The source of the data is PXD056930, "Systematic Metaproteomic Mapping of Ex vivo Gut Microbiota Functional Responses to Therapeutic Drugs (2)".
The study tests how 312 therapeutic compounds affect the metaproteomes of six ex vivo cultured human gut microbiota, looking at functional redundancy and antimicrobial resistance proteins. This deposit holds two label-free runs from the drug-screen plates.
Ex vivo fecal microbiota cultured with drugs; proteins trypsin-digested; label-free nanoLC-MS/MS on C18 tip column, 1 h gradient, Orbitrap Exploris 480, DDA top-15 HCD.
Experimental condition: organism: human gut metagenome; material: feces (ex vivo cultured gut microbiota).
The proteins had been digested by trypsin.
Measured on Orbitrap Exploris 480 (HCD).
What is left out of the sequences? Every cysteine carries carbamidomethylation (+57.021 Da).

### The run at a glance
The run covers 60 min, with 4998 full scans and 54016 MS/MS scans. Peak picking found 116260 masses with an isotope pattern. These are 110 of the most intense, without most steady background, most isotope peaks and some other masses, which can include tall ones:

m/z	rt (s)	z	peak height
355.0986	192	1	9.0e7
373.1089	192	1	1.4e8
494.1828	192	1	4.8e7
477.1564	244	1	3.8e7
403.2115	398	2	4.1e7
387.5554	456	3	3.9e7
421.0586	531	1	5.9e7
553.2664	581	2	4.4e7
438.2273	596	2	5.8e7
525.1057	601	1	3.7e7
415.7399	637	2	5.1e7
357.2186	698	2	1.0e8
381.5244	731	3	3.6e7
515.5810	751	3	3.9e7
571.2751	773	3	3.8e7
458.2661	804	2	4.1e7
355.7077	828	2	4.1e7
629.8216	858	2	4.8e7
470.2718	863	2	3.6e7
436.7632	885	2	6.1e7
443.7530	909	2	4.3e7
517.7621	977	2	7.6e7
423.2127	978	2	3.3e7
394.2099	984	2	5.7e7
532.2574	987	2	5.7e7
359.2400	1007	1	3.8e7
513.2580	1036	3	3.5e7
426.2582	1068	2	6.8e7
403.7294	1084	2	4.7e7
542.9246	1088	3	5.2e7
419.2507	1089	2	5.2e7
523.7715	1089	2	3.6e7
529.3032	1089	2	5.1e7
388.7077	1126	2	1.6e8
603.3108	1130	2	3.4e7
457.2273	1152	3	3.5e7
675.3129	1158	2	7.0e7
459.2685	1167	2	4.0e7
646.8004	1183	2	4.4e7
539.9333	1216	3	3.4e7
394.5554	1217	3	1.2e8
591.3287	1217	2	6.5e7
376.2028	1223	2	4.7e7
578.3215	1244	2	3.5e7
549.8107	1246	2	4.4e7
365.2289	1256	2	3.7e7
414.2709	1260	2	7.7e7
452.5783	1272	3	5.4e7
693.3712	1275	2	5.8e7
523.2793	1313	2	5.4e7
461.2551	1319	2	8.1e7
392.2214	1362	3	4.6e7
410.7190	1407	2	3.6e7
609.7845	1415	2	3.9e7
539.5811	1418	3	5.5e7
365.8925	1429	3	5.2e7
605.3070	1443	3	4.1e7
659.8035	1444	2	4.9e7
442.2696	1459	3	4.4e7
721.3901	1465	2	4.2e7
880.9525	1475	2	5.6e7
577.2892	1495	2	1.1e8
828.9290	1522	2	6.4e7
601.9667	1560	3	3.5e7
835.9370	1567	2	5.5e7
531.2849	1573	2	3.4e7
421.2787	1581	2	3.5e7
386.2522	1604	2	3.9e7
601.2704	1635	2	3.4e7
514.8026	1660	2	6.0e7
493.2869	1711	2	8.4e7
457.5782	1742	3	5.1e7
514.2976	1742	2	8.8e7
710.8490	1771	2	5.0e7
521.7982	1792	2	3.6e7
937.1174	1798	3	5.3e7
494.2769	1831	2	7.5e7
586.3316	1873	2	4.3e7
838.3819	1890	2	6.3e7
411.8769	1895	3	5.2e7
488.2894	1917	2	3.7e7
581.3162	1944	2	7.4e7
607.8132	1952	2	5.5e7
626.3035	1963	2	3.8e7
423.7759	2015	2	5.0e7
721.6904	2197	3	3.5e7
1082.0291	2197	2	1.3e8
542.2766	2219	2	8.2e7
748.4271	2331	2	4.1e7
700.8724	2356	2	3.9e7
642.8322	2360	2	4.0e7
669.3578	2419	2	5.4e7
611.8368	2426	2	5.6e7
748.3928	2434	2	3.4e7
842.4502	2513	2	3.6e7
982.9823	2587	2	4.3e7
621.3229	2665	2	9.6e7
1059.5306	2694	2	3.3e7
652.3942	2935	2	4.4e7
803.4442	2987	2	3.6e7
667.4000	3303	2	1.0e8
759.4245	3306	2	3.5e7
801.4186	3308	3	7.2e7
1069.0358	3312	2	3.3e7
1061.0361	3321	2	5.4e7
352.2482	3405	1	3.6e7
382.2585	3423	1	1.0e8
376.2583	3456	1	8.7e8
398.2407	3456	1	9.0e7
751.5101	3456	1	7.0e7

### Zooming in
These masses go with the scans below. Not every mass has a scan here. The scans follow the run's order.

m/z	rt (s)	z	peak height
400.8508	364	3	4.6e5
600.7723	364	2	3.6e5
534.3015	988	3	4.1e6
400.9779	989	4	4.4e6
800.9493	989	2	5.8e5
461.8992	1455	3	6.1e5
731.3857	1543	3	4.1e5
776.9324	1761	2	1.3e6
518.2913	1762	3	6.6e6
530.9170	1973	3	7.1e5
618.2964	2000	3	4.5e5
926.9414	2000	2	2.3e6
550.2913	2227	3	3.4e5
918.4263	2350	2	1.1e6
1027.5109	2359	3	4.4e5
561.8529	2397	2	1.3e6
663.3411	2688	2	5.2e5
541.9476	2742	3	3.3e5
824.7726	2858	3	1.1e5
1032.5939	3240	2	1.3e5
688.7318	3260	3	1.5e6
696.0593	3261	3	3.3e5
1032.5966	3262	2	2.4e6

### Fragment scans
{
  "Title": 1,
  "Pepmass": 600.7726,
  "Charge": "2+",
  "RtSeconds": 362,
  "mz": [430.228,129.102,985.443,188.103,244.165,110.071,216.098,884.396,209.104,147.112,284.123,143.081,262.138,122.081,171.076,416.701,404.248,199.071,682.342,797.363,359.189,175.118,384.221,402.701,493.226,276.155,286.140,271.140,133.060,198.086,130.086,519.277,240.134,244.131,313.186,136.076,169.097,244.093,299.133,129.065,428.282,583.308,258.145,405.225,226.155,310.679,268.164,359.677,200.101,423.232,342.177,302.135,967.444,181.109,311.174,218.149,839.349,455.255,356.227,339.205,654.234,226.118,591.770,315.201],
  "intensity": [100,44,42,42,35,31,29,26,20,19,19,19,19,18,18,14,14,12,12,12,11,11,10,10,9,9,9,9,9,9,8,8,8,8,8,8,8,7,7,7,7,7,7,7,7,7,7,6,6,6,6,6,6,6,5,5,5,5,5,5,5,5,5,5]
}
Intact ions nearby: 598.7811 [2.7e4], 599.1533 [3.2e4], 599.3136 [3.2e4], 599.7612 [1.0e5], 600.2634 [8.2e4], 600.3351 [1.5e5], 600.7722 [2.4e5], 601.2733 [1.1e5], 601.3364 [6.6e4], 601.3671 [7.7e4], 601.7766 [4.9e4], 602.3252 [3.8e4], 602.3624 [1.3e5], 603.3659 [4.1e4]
Peptide candidates:
1. NTTSDYDKEK 0.99
Fragment assignments:
129.102: y1-H2O
985.443: y8
188.103: a2
216.098: b2
884.396: y7
147.112: y1
404.248: y3
199.071: b2-NH3
682.342: y5
797.363: y6
493.226: y8++
276.155: y2
198.086: b2-H2O
130.086: y1-NH3
519.277: y4
136.076: immonium Y
299.133: b3-H2O
258.145: y2-H2O
967.444: y8-H2O
591.770: precursor-H2O++

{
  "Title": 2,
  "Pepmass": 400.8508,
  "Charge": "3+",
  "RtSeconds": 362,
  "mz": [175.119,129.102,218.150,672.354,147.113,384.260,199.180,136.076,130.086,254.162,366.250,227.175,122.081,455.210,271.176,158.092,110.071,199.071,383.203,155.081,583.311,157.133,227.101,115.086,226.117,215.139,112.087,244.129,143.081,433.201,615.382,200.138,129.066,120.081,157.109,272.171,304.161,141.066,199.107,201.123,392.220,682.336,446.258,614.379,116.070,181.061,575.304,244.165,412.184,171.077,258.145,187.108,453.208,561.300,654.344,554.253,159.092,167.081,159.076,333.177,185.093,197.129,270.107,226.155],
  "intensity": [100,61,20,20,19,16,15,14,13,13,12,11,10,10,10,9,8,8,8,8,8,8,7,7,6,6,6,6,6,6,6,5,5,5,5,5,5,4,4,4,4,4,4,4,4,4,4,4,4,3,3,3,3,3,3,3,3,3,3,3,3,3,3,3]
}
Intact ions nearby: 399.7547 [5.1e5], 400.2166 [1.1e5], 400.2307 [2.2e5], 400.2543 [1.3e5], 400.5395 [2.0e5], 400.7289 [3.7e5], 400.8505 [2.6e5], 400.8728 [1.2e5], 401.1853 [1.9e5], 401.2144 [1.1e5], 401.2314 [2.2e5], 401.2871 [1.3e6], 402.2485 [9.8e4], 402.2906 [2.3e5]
Peptide candidates:
1. NTTSDYDKEK 0.60
2. another sequence or form 0.40
Fragment assignments:
129.102: y1-H2O
147.113: y1
136.076: immonium Y
130.086: y1-NH3
199.071: b2-NH3
682.336: y5
258.145: y2-H2O
Further peaks fit a co-eluting peptide: KPELDAK, 2+, precursor 400.73. Ions: y2 218.150, b2 226.155, y3 333.177, y4 446.258, y5 575.304, b5 583.311, b6 654.344, y6 672.354

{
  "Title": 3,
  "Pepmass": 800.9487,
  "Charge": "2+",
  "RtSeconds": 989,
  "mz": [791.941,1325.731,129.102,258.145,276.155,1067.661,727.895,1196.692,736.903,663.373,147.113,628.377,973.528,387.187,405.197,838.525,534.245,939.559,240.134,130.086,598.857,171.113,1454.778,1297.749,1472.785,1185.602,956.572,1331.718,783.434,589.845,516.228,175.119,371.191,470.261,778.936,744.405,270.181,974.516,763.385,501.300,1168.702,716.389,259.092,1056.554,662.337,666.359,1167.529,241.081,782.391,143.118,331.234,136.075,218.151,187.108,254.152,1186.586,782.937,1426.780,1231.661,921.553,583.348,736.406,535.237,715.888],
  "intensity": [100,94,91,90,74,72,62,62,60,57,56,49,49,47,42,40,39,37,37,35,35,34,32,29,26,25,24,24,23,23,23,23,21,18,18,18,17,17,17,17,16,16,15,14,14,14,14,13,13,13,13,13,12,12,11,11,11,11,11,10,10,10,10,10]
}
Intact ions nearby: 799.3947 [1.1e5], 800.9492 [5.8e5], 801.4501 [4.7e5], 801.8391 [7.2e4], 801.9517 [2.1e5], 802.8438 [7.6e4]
Peptide candidates:
1. LGVTTRPLTKEEEK 0.99
Fragment assignments:
791.941: precursor-H2O++
1325.731: b12
129.102: y1-H2O
258.145: y2-H2O
276.155: y2
1067.661: b10
727.895: b13++
1196.692: b11
663.373: b12++
147.113: y1
628.377: b6
973.528: y8
387.187: y3-H2O
405.197: y3
838.525: b8
534.245: y4
939.559: b9
130.086: y1-NH3
598.857: b11++
171.113: b2
1454.778: b13
1297.749: a12
1331.718: y11
589.845: b11-H2O++
516.228: y4-H2O
744.405: y13++
270.181: b3
763.385: y6
1168.702: a11
716.389: y12++ isotope
259.092: int. EE
662.337: y5
666.359: y11++
241.081: int. EE-H2O
143.118: a2
1426.780: a13
921.553: b9-H2O
715.888: y12++

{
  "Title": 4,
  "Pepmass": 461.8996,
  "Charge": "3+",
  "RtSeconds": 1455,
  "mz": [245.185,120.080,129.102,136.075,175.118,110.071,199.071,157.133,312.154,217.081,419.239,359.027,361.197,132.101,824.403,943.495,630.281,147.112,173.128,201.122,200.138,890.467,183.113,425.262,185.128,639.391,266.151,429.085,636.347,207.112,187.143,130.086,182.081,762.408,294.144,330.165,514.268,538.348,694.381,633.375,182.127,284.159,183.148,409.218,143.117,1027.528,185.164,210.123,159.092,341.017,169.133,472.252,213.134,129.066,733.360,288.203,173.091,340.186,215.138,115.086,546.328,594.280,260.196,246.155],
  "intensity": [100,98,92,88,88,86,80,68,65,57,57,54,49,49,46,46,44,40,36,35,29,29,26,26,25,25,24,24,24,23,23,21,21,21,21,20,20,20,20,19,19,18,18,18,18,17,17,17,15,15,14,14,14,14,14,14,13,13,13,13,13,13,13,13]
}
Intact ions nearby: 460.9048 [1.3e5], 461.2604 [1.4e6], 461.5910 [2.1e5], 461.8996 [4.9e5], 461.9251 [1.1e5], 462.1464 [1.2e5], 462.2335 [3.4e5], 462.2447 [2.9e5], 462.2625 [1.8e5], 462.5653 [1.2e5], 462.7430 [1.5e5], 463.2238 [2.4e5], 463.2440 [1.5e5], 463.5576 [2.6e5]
Peptide candidates:
1. VPCHQETLPFR 0.99
Fragment assignments:
120.080: immonium F
175.118: y1
110.071: immonium H
419.239: y3
890.467: y7
762.408: y6
514.268: y8++
633.375: y5
1027.528: y8
210.123: y3++
169.133: a2
594.280: y9++

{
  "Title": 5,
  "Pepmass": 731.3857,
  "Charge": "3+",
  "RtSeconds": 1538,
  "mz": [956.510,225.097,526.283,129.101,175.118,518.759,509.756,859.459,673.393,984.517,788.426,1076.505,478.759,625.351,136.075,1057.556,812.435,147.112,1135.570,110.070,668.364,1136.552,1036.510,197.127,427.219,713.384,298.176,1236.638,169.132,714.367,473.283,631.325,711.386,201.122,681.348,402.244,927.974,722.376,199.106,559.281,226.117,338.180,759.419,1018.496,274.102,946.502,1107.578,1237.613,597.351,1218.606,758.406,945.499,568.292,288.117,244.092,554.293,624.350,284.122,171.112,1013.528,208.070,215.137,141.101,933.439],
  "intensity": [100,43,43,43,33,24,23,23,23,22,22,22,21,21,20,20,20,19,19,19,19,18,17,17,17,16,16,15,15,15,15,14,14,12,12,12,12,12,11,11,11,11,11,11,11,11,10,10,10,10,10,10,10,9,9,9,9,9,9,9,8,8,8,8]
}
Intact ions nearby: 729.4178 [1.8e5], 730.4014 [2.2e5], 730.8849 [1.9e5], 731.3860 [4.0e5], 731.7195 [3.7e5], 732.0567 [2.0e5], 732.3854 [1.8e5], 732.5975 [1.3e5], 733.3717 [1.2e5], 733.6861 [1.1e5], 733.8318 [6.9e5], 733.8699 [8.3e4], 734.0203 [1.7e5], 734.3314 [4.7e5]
Peptide candidates:
1. SHLGRPTEGTVTPADSLAGVAR 0.99
Fragment assignments:
956.510: y10
225.097: b2
175.118: y1
518.759: b10++
509.756: b10-H2O++
859.459: y9
673.393: y7
984.517: y20++
788.426: y8
478.759: y10++
1057.556: y11
1135.570: b11
110.070: immonium H
1036.510: b10
298.176: int. VTP
1236.638: b12
473.283: y5
631.325: b6-NH3
201.122: int. TV
402.244: y4
927.974: y19++
722.376: y15++
199.106: int. PT
559.281: b11-H2O++
338.180: b3
1018.496: b10-H2O
274.102: int. ADS
1107.578: a11
1218.606: b12-H2O
568.292: b11++
288.117: int. TEG
284.122: int. PAD
171.112: int. LG

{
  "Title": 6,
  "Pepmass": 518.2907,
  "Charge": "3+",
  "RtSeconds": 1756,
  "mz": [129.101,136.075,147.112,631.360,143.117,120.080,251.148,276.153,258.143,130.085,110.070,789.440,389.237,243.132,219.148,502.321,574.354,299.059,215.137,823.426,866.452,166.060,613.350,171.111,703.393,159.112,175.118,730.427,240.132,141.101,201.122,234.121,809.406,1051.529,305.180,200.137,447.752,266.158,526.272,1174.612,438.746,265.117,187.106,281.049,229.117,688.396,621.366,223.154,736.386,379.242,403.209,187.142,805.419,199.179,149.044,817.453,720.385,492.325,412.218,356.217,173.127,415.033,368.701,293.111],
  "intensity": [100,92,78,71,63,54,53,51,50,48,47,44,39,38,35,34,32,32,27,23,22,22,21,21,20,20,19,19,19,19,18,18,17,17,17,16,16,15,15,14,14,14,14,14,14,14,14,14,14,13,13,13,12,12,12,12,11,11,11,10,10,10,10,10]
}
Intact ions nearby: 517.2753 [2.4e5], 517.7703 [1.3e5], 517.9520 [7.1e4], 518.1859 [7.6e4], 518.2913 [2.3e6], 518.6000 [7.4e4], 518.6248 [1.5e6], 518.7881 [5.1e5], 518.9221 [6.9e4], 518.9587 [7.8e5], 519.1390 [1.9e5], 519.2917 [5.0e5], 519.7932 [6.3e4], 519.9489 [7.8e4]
Peptide candidates:
1. LHKIEDSVELLEK 0.99
Fragment assignments:
129.101: y1-H2O
147.112: y1
631.360: y5
251.148: b2
276.153: y2
258.143: y2-H2O
130.085: y1-NH3
110.070: immonium H
389.237: y3
243.132: int. IE
502.321: y4
215.137: int. IE-CO
823.426: b7
613.350: y5-H2O
159.112: int. SV-CO
730.427: y6
201.122: int. VE-CO
1051.529: b9
266.158: int. HK
526.272: b9++
1174.612: y10
187.106: int. SV
229.117: int. VE
621.366: b5
223.154: a2
736.386: b6
379.242: b3
403.209: b7-H2O++
805.419: b7-H2O
817.453: y7
720.385: y12++
492.325: b4
412.218: b7++
356.217: int. ELL
368.701: b6++

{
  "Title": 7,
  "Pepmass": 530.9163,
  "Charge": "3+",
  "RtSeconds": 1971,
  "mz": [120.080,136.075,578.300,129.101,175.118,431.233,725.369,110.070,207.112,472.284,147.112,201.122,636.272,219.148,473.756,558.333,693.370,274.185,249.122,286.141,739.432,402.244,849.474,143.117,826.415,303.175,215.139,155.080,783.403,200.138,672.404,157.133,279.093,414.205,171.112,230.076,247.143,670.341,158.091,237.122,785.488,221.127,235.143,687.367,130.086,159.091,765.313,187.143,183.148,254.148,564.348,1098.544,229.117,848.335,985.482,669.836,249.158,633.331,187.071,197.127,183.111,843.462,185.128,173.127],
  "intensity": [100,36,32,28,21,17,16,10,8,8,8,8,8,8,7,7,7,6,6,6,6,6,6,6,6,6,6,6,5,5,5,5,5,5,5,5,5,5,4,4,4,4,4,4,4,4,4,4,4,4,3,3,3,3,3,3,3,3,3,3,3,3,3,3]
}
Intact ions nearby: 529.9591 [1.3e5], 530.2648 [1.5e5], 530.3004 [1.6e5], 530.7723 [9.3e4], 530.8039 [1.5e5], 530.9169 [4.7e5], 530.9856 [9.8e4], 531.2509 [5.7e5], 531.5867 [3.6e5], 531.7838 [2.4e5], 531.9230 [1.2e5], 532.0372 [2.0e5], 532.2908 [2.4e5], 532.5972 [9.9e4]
Peptide candidates:
1. KFMNDETFFQQR 0.99
Fragment assignments:
120.080: immonium F
578.300: y4
175.118: y1
431.233: y3
725.369: y5
636.272: b5
249.122: int. TF
826.415: y6
303.175: y2
414.205: y3-NH3
230.076: int. ND
158.091: y1-NH3
221.127: int. TF-CO
765.313: b6

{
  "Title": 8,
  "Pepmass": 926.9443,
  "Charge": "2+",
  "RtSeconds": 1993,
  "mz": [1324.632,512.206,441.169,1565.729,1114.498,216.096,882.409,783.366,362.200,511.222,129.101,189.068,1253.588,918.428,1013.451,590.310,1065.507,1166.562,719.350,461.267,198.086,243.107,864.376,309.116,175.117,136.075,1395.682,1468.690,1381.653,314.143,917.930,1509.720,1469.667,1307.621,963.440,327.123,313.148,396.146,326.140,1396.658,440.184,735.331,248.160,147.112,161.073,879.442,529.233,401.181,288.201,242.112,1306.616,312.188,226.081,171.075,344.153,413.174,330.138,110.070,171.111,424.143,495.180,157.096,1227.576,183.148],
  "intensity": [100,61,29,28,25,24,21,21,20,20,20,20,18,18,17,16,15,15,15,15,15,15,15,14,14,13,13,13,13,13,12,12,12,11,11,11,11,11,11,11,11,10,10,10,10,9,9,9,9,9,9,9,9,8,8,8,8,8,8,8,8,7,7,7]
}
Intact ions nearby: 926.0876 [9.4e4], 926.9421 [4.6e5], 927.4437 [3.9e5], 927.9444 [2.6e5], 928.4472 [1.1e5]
Peptide candidates:
1. QSQNAPLTMYEEVNTK 0.99
Fragment assignments:
1324.632: y11
512.206: b5-NH3
441.169: b4-NH3
1114.498: y9
216.096: b2
882.409: y7
362.200: y3
511.222: b5-H2O
129.101: y1-H2O
918.428: precursor-NH3++
1013.451: y8
590.310: y5
719.350: y6
461.267: y4
198.086: b2-H2O
243.107: int. QN
136.075: immonium Y
1395.682: y12
314.143: int. QNA
917.930: precursor-H2O++
1509.720: y13
1307.621: y11-NH3
327.123: b3-NH3
326.140: b3-H2O
440.184: b4-H2O
735.331: int. PLTMYE
248.160: y2
147.112: y1
529.233: b5
1306.616: y11-H2O
312.188: int. PLT
344.153: b3
330.138: int. SQN
1227.576: y10

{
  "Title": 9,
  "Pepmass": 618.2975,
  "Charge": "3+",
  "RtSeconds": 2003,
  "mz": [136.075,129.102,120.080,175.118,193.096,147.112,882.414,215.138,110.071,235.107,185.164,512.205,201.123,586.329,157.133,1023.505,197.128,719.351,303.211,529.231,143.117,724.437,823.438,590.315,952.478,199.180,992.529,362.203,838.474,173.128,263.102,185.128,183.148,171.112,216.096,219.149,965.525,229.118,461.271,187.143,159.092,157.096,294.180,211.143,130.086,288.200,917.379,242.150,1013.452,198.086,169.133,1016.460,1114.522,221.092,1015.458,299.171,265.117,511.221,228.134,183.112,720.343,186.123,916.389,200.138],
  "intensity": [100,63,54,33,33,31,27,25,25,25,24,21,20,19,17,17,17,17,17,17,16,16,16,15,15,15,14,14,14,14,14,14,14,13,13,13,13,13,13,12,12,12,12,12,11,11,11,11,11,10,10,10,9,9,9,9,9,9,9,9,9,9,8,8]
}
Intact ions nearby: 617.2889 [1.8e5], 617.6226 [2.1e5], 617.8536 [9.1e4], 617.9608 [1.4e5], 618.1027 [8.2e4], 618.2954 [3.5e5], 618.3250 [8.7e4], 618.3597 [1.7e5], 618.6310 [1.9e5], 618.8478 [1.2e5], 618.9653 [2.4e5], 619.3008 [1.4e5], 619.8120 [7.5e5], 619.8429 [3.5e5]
Same neutral mass as scan 8, in a different charge state and at about the same time. Recurring here: scan 8's y1, y3, y4, y5, y6, y7, y8 and y9.
Peptide candidates:
1. QSQNAPLTMYEEVNTK 0.99
Fragment assignments:
136.075: immonium Y
129.102: y1-H2O
147.112: y1
882.414: y7
512.205: b5-NH3
719.351: y6
529.231: b5
590.315: y5
362.203: y3
216.096: b2
461.271: y4
130.086: y1-NH3
1013.452: y8
198.086: b2-H2O
1114.522: y9
511.221: b5-H2O

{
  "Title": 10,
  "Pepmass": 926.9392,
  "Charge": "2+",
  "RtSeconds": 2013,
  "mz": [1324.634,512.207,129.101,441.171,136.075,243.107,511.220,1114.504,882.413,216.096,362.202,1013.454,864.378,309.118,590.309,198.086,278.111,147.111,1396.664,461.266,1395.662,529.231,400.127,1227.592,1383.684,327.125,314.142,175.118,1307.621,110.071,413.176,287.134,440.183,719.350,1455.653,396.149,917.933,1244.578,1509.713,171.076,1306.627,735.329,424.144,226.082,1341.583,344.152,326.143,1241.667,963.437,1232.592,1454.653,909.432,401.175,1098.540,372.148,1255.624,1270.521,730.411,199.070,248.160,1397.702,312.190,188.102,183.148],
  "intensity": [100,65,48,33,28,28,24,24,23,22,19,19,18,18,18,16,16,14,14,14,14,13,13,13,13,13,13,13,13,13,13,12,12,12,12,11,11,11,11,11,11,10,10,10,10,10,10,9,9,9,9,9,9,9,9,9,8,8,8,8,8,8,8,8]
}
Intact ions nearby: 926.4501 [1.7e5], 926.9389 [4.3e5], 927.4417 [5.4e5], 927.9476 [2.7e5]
Same neutral mass as scan 9, in a different charge state and at about the same time. Shared peaks include scan 9's y1, y3, y4, y5, y6, y7, y8 and y9.
Peptide candidates:
1. QSQNAPLTMYEEVNTK 0.99
Fragment assignments:
1324.634: y11
512.207: b5-NH3
129.101: y1-H2O
441.171: b4-NH3
136.075: immonium Y
243.107: int. QN
511.220: b5-H2O
1114.504: y9
882.413: y7
216.096: b2
362.202: y3
1013.454: y8
590.309: y5
198.086: b2-H2O
147.111: y1
1396.664: y12 isotope
461.266: y4
1395.662: y12
529.231: b5
1227.592: y10
327.125: b3-NH3
314.142: int. QNA
1307.621: y11-NH3
440.183: b4-H2O
719.350: y6
917.933: precursor-H2O++
1509.713: y13
1306.627: y11-H2O
735.329: int. PLTMYE
344.152: b3
326.143: b3-H2O
401.175: int. SQNA
199.070: b2-NH3
248.160: y2
312.190: int. PLT
188.102: a2

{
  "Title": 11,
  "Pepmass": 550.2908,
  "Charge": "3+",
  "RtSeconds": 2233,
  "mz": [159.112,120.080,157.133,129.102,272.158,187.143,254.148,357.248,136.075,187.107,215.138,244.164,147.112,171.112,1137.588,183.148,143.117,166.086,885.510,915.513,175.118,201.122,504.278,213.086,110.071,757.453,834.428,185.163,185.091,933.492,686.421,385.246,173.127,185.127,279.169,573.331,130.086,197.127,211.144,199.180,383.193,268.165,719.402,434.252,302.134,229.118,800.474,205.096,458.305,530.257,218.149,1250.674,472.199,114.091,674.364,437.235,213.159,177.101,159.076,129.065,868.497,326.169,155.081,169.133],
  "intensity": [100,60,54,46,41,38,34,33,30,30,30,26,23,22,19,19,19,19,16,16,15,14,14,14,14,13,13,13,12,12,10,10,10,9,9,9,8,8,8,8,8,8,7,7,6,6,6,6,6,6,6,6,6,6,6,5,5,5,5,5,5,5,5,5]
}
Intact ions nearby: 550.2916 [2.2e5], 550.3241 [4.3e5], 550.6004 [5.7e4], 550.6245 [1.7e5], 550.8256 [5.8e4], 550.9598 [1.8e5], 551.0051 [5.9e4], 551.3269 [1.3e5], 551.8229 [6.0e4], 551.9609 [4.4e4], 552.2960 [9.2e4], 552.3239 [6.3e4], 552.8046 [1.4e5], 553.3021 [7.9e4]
Peptide candidates:
1. SVDPLGFVDSKPYPK 0.99
Fragment assignments:
159.112: a2
120.080: immonium F
129.102: y1-H2O
136.075: immonium Y
187.107: b2
244.164: y2
147.112: y1
1137.588: y10
504.278: y4
834.428: y7
933.492: y8
130.086: y1-NH3
383.193: int. DPLG
268.165: int. PLG
719.402: y6
302.134: b3
1250.674: y11
674.364: y12++
326.169: int. DPL

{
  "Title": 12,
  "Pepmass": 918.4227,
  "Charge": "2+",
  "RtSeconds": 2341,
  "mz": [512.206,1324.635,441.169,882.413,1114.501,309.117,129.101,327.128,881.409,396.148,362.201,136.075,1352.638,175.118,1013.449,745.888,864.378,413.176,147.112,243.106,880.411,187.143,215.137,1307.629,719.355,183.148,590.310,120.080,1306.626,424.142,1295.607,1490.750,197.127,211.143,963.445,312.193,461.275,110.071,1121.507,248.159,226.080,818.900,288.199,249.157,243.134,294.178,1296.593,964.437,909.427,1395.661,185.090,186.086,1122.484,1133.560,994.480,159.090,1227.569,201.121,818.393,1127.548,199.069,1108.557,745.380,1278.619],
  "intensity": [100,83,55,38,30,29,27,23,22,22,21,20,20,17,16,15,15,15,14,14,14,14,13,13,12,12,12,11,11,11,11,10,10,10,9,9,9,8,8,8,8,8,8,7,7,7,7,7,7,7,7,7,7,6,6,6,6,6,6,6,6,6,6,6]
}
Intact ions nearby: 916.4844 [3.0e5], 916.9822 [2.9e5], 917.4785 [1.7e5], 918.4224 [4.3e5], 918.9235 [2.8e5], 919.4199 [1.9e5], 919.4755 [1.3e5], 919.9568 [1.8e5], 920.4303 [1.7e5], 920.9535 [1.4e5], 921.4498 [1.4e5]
Compared with scan 10, the neutral mass is about 17.03 Da lighter. Shared peaks include that scan's y5, y6, y7, y8, y9, y10, y11 and y12. Shifted by that mass: scan 10's b2 to 199.069, b3 to 327.128, b5 to 512.206.
Peptide candidates:
1. (pyro)-QSQNAPLTMYEEVNTK 0.99
Fragment assignments:
512.206: b5
1324.635: y11
441.169: b4
882.413: y7
1114.501: y9
309.117: b3-H2O
129.101: y1-H2O
327.128: b3
362.201: y3
136.075: immonium Y
1013.449: y8
413.176: a4
147.112: y1
243.106: int. QN
187.143: int. LT-CO
215.137: int. LT
1307.629: y11-H2O isotope
719.355: y6
183.148: int. PL-CO
590.310: y5
1306.626: y11-H2O
424.142: b4-NH3
197.127: int. LT-H2O
211.143: int. PL
461.275: y4
248.159: y2
909.427: precursor-H2O++
1395.661: y12
186.086: int. NA
1227.569: y10
199.069: b2

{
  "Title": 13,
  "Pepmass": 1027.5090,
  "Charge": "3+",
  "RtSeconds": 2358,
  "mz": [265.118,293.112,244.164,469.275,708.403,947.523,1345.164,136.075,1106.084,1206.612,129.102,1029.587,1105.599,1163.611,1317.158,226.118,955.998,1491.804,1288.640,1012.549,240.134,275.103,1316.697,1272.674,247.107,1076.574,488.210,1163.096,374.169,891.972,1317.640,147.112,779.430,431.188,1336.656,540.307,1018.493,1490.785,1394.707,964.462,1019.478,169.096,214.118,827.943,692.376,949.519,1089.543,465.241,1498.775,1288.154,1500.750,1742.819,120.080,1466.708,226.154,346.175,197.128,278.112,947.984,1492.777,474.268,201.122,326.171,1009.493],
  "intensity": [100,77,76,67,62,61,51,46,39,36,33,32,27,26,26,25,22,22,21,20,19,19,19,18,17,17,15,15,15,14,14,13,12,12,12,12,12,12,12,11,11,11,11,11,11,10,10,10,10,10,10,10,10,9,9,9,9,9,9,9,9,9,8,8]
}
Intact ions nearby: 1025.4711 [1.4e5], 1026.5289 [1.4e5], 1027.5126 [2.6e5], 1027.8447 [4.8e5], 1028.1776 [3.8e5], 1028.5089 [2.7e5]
Peptide candidates:
1. EYVGGYSDWLQQRPEPVEPAAPAAPQPK 0.99
Fragment assignments:
265.118: a2
293.112: b2
244.164: y2
469.275: y4
708.403: y7
947.523: y10
1345.164: y25++
136.075: immonium Y
1206.612: y22++
129.102: y1-H2O
1105.599: y20++
226.118: int. PQ
955.998: y18++
1012.549: y19++
240.134: int. PAA
275.103: b2-H2O
1272.674: y13
1076.574: y11
488.210: b5-H2O
1163.096: y21++
374.169: b3-H2O
891.972: y17++
147.112: y1
779.430: y8
431.188: b4-H2O
1336.656: y25-NH3++
540.307: y5
1394.707: y26++
169.096: int. PA
214.118: int. VGG
827.943: y16++
692.376: y14-H2O++
465.241: int. PAAPQ
1498.775: y15
1288.154: y23++
226.154: y2-H2O
197.128: int. PV
278.112: int. GGY
474.268: y10++
326.171: int. EPV

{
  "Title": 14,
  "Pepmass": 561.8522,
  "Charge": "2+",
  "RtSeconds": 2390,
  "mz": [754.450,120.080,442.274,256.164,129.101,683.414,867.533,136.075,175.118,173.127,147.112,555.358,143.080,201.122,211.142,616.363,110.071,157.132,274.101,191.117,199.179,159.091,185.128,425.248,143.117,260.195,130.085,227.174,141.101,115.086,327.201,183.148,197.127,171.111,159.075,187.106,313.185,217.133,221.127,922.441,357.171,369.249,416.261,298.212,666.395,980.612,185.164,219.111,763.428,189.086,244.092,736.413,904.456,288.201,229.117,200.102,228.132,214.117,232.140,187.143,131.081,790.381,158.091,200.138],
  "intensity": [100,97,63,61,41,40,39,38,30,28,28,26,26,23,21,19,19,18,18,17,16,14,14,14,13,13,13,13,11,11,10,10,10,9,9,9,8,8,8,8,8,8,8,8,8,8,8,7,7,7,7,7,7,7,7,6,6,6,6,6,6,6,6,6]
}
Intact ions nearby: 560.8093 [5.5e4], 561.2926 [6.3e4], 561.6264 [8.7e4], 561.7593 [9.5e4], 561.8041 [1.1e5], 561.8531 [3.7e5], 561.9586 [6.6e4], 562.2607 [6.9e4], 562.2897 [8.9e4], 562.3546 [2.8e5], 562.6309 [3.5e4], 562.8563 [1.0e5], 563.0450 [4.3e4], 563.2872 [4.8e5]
Peptide candidates:
1. AALLAQIPLGR 0.99
Fragment assignments:
754.450: y7
442.274: y4
256.164: b3
683.414: y6
867.533: y8
175.118: y1
555.358: y5
143.080: b2
425.248: y4-NH3
115.086: a2
313.185: int. LAQ
369.249: b4
298.212: int. ALL
666.395: y6-NH3
980.612: y9
232.140: y2
158.091: y1-NH3

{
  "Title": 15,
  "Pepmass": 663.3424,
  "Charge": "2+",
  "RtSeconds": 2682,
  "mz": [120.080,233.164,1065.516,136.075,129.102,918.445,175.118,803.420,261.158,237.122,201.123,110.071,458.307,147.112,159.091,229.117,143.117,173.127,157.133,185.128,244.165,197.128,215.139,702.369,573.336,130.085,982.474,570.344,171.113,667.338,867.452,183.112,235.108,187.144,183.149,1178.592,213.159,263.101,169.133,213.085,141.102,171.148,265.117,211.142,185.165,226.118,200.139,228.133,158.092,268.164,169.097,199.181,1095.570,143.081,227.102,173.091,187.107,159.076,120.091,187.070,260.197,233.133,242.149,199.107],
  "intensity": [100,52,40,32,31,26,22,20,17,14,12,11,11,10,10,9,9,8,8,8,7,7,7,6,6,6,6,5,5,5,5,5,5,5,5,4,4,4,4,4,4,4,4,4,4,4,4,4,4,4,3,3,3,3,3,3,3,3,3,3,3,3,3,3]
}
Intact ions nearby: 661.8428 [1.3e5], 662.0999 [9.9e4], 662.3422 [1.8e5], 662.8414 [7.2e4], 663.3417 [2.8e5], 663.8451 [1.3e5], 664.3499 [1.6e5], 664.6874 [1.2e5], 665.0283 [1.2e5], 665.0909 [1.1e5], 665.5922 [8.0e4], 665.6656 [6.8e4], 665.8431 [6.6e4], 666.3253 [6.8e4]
Peptide candidates:
1. FLFDTEDALVR 0.99
Fragment assignments:
120.080: immonium F
233.164: a2
1065.516: y9
918.445: y8
175.118: y1
803.420: y7
261.158: b2
458.307: y4
157.133: int. AL-CO
185.128: int. AL
702.369: y6
573.336: y5
235.108: int. FD-CO
1178.592: y10
213.159: int. LV
263.101: int. FD
185.165: int. LV-CO
158.092: y1-NH3
159.076: int. DA-CO
187.070: int. DA

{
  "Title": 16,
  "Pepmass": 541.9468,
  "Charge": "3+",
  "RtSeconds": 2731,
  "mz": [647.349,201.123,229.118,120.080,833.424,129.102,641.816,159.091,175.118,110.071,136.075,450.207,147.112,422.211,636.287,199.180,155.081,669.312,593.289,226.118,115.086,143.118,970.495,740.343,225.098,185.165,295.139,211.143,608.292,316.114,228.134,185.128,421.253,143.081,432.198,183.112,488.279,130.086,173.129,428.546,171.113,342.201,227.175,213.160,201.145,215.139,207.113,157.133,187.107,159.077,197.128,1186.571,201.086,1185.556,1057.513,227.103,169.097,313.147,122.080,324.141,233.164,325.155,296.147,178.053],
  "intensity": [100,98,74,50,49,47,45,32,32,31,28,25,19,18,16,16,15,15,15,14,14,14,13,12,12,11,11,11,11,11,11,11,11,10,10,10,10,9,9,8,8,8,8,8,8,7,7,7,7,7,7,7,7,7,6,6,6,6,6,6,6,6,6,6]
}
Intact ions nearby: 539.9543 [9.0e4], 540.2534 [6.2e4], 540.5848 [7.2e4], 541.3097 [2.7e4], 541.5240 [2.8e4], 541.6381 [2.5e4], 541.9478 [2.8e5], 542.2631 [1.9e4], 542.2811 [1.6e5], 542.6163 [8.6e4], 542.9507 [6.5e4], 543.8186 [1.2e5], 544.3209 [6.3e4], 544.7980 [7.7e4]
Peptide candidates:
1. DLIPGASHWPEFVR 0.99
Fragment assignments:
647.349: y5
201.123: a2
229.118: b2
120.080: immonium F
833.424: y6
641.816: y11++
159.091: immonium W
175.118: y1
110.071: immonium H
450.207: int. PGASH
636.287: int. PGASHW
199.180: int. LI-CO
155.081: int. PG
593.289: y10++
226.118: int. PGA
970.495: y7
225.098: int. SH
211.143: int. IP
421.253: y3
342.201: b3
227.175: int. LI
159.077: int. AS
1185.556: b11-H2O
1057.513: y8
227.103: int. PE
313.147: int. PGAS

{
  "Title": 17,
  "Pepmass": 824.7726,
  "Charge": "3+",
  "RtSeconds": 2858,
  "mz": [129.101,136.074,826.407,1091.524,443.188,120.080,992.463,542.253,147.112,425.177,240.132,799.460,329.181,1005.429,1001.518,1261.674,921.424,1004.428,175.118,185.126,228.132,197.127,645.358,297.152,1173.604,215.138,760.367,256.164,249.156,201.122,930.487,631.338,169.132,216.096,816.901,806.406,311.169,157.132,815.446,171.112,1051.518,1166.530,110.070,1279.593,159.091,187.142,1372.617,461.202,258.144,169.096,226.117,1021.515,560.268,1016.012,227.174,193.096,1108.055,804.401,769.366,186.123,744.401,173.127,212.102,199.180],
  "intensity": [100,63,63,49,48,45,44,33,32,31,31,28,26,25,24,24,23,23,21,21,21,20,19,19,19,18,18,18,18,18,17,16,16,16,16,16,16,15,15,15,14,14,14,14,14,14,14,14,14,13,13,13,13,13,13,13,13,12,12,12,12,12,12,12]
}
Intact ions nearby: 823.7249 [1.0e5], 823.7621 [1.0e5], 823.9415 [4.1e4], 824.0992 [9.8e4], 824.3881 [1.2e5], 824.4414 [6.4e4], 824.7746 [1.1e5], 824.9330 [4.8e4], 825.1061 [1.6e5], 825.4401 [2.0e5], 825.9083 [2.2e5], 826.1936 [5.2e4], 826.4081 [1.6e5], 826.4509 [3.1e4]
Peptide candidates:
1. EKALSAVESAKEDIADAVAEAQVK 0.90
Fragment assignments:
129.101: y1-H2O
147.112: y1
240.132: b2-H2O
329.181: b3
1001.518: y10
645.358: y6
930.487: y9
311.169: b3-H2O
815.446: y8
258.144: b2
1016.012: y20++
1108.055: y22++

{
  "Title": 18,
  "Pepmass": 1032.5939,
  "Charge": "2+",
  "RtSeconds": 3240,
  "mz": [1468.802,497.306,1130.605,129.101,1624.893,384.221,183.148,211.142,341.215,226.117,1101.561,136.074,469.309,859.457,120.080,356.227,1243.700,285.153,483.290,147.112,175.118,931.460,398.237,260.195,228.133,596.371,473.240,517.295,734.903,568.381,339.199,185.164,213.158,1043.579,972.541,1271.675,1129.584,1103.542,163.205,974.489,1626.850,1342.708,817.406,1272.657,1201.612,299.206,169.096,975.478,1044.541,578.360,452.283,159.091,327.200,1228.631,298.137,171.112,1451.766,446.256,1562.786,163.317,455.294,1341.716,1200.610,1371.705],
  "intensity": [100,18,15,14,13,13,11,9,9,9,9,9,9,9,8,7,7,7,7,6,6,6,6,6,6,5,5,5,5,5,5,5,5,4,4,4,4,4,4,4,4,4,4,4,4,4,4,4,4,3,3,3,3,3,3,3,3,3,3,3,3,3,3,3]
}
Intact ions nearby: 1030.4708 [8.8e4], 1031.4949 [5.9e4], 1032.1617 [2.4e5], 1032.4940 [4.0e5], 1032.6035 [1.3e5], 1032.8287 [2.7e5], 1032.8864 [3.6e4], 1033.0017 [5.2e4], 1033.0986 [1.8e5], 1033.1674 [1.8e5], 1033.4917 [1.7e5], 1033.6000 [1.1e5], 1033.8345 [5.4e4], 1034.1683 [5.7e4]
Peptide candidates:
1. IVAGVGVPQISAISNVAEALR 0.99
Fragment assignments:
1468.802: y14
497.306: b6
1130.605: y11
1624.893: y16
341.215: b4
226.117: int. PQ
469.309: a6
859.457: y8
1243.700: y12
285.153: int. NVA
175.118: y1
228.133: int. VAG
596.371: b7
734.903: y14++
568.381: a7
339.199: int. PQI
185.164: a2
213.158: b2
1043.579: y10
972.541: y9
578.360: b7-H2O
327.200: int. VAGV
171.112: int. VA
1451.766: y14-NH3

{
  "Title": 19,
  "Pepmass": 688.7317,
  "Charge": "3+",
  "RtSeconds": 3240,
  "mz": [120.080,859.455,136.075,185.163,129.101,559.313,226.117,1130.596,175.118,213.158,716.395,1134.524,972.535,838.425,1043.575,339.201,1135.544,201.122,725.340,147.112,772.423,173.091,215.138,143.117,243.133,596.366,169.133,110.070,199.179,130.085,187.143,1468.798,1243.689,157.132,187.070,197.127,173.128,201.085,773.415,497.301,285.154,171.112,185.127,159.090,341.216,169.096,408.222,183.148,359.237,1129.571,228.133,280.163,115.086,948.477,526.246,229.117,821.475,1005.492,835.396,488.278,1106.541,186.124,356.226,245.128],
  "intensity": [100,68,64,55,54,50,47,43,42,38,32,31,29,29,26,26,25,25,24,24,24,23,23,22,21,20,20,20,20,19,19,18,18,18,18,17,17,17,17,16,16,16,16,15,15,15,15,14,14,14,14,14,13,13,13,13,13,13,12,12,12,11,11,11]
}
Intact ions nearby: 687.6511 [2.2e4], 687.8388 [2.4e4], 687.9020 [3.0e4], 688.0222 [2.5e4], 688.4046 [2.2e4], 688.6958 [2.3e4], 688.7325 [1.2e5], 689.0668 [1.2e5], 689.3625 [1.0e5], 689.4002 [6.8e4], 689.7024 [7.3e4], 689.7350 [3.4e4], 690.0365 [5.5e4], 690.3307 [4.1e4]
The same neutral mass as scan 18, in a different charge state and at about the same time. Recurring here: that scan's b7, y1, y8, y9, y10, y11, y12 and y14.
Peptide candidates:
1. IVAGVGVPQISAISNVAEALR 0.99
Fragment assignments:
859.455: y8
185.163: a2
559.313: y5
1130.596: y11
175.118: y1
213.158: b2
972.535: y9
1043.575: y10
339.201: int. PQI
772.423: y7
596.366: b7
1468.798: y14
1243.689: y12
497.301: b6
285.154: int. NVA
341.216: b4
359.237: y3
228.133: int. VAG
280.163: y5++
821.475: b9
488.278: y4

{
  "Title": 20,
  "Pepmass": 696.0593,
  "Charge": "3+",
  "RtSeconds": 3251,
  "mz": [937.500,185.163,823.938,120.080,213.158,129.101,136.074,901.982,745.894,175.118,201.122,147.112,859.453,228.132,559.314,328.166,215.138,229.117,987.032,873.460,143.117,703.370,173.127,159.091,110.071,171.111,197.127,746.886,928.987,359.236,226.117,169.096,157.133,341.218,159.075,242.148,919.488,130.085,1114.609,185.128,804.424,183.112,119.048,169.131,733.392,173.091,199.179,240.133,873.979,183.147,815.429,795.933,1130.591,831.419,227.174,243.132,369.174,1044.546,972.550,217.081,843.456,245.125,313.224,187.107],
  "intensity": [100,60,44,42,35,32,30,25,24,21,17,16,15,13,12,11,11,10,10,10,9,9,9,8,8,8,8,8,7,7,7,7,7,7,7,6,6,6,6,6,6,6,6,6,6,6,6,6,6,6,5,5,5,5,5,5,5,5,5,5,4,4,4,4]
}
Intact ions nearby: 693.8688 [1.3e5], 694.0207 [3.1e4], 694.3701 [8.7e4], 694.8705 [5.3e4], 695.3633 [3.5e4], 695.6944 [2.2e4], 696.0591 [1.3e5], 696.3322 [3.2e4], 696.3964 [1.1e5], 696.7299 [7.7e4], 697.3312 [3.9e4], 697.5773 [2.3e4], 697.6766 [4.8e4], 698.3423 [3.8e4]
Peptide candidates: unidentified

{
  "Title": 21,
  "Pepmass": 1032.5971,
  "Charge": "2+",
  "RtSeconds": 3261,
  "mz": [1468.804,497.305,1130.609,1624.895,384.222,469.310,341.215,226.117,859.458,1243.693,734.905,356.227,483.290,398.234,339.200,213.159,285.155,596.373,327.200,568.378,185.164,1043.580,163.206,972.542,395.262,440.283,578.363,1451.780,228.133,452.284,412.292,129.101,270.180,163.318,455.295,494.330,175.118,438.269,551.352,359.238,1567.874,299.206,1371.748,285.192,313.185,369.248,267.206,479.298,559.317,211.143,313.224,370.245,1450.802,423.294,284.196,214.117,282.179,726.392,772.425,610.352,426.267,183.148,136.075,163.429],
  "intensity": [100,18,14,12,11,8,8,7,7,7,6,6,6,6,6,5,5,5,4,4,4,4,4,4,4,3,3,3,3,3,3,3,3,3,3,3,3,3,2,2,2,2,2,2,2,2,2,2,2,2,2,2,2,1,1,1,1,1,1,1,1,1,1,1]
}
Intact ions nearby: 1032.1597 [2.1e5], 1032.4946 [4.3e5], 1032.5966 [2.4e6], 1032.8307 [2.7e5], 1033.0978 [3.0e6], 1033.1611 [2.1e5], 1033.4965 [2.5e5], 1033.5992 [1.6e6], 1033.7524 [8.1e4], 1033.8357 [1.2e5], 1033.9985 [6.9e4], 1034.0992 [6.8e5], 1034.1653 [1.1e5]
The same neutral mass as scan 19, in a different charge state and at about the same time. Shared peaks include that scan's y5, y7, y8, y9, y10, y11, y12 and y14.
Peptide candidates:
1. IVAGVGVPQISAISNVAEALR 0.99
Fragment assignments:
1468.804: y14
497.305: b6
1130.609: y11
1624.895: y16
469.310: a6
341.215: b4
226.117: int. PQ
859.458: y8
1243.693: y12
734.905: y14++
339.200: int. PQI
213.159: b2
285.155: int. NVA
596.373: b7
327.200: int. VAGV
568.378: a7
185.164: a2
1043.580: y10
972.542: y9
440.283: b5
578.363: b7-H2O
1451.780: y14-NH3
228.133: int. VAG
412.292: a5
175.118: y1
438.269: int. VPQI
359.238: y3
1567.874: y15
1371.748: y13
313.185: int. GVGV
479.298: b6-H2O
559.317: y5
313.224: a4
1450.802: y14-H2O
284.196: b3
214.117: int. NV
726.392: y14-NH3++
772.425: y7
610.352: int. PQISAI

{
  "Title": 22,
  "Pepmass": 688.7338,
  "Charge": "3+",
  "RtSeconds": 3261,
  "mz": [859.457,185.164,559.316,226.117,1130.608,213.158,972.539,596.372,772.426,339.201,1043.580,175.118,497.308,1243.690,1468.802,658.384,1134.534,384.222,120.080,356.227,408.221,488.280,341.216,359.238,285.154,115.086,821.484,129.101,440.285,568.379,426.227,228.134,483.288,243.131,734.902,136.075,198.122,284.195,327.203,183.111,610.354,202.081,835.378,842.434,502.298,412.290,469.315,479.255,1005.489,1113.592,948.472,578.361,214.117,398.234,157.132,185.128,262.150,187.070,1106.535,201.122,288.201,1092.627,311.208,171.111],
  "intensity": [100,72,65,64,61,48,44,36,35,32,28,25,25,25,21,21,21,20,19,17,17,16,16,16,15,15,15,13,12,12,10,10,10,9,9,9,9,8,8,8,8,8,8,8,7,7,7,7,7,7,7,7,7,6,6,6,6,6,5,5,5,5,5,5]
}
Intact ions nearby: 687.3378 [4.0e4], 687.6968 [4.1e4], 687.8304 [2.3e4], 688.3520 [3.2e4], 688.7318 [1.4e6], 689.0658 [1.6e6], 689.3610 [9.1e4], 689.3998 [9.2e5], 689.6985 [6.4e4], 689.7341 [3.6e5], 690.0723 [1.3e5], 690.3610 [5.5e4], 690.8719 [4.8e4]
Same neutral mass as scan 21, in a different charge state and at about the same time. The peaks in common include that scan's y7, y8, y9, y10, y11, y12, y14 and y14++.
Peptide candidates:
1. IVAGVGVPQISAISNVAEALR 0.99
Fragment assignments:
859.457: y8
185.164: a2
559.316: y5
226.117: int. PQ
1130.608: y11
213.158: b2
972.539: y9
596.372: b7
772.426: y7
339.201: int. PQI
1043.580: y10
175.118: y1
497.308: b6
1243.690: y12
1468.802: y14
658.384: y6
488.280: y4
341.216: b4
359.238: y3
285.154: int. NVA
821.484: b9
440.285: b5
568.379: a7
228.134: int. VAG
734.902: y14++
198.122: int. PQ-CO
284.195: b3
327.203: int. VAGV
183.111: int. IS-H2O
610.354: int. PQISAI
202.081: int. SN
842.434: y8-NH3
412.290: a5
1113.592: y11-NH3
578.361: b7-H2O
214.117: int. NV
157.132: int. AI-CO
185.128: int. AI
201.122: int. IS
288.201: y2
1092.627: b12
171.111: int. VA

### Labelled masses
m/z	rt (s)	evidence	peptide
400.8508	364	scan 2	NTTSDYDKEK (uncertain)
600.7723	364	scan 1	NTTSDYDKEK
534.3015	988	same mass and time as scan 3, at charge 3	LGVTTRPLTKEEEK
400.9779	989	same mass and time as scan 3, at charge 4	LGVTTRPLTKEEEK
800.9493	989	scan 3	LGVTTRPLTKEEEK
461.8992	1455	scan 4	VPCHQETLPFR
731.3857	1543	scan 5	SHLGRPTEGTVTPADSLAGVAR
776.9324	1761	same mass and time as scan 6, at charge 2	LHKIEDSVELLEK
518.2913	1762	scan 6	LHKIEDSVELLEK
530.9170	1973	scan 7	KFMNDETFFQQR
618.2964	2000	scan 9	QSQNAPLTMYEEVNTK
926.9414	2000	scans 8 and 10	QSQNAPLTMYEEVNTK
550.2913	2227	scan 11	SVDPLGFVDSKPYPK
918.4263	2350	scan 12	(pyro)-QSQNAPLTMYEEVNTK
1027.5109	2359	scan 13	EYVGGYSDWLQQRPEPVEPAAPAAPQPK
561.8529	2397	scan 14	AALLAQIPLGR
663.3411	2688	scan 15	FLFDTEDALVR
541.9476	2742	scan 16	DLIPGASHWPEFVR
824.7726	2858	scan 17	EKALSAVESAKEDIADAVAEAQVK
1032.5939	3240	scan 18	IVAGVGVPQISAISNVAEALR
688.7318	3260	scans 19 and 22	IVAGVGVPQISAISNVAEALR
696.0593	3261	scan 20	unassigned
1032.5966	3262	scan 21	IVAGVGVPQISAISNVAEALR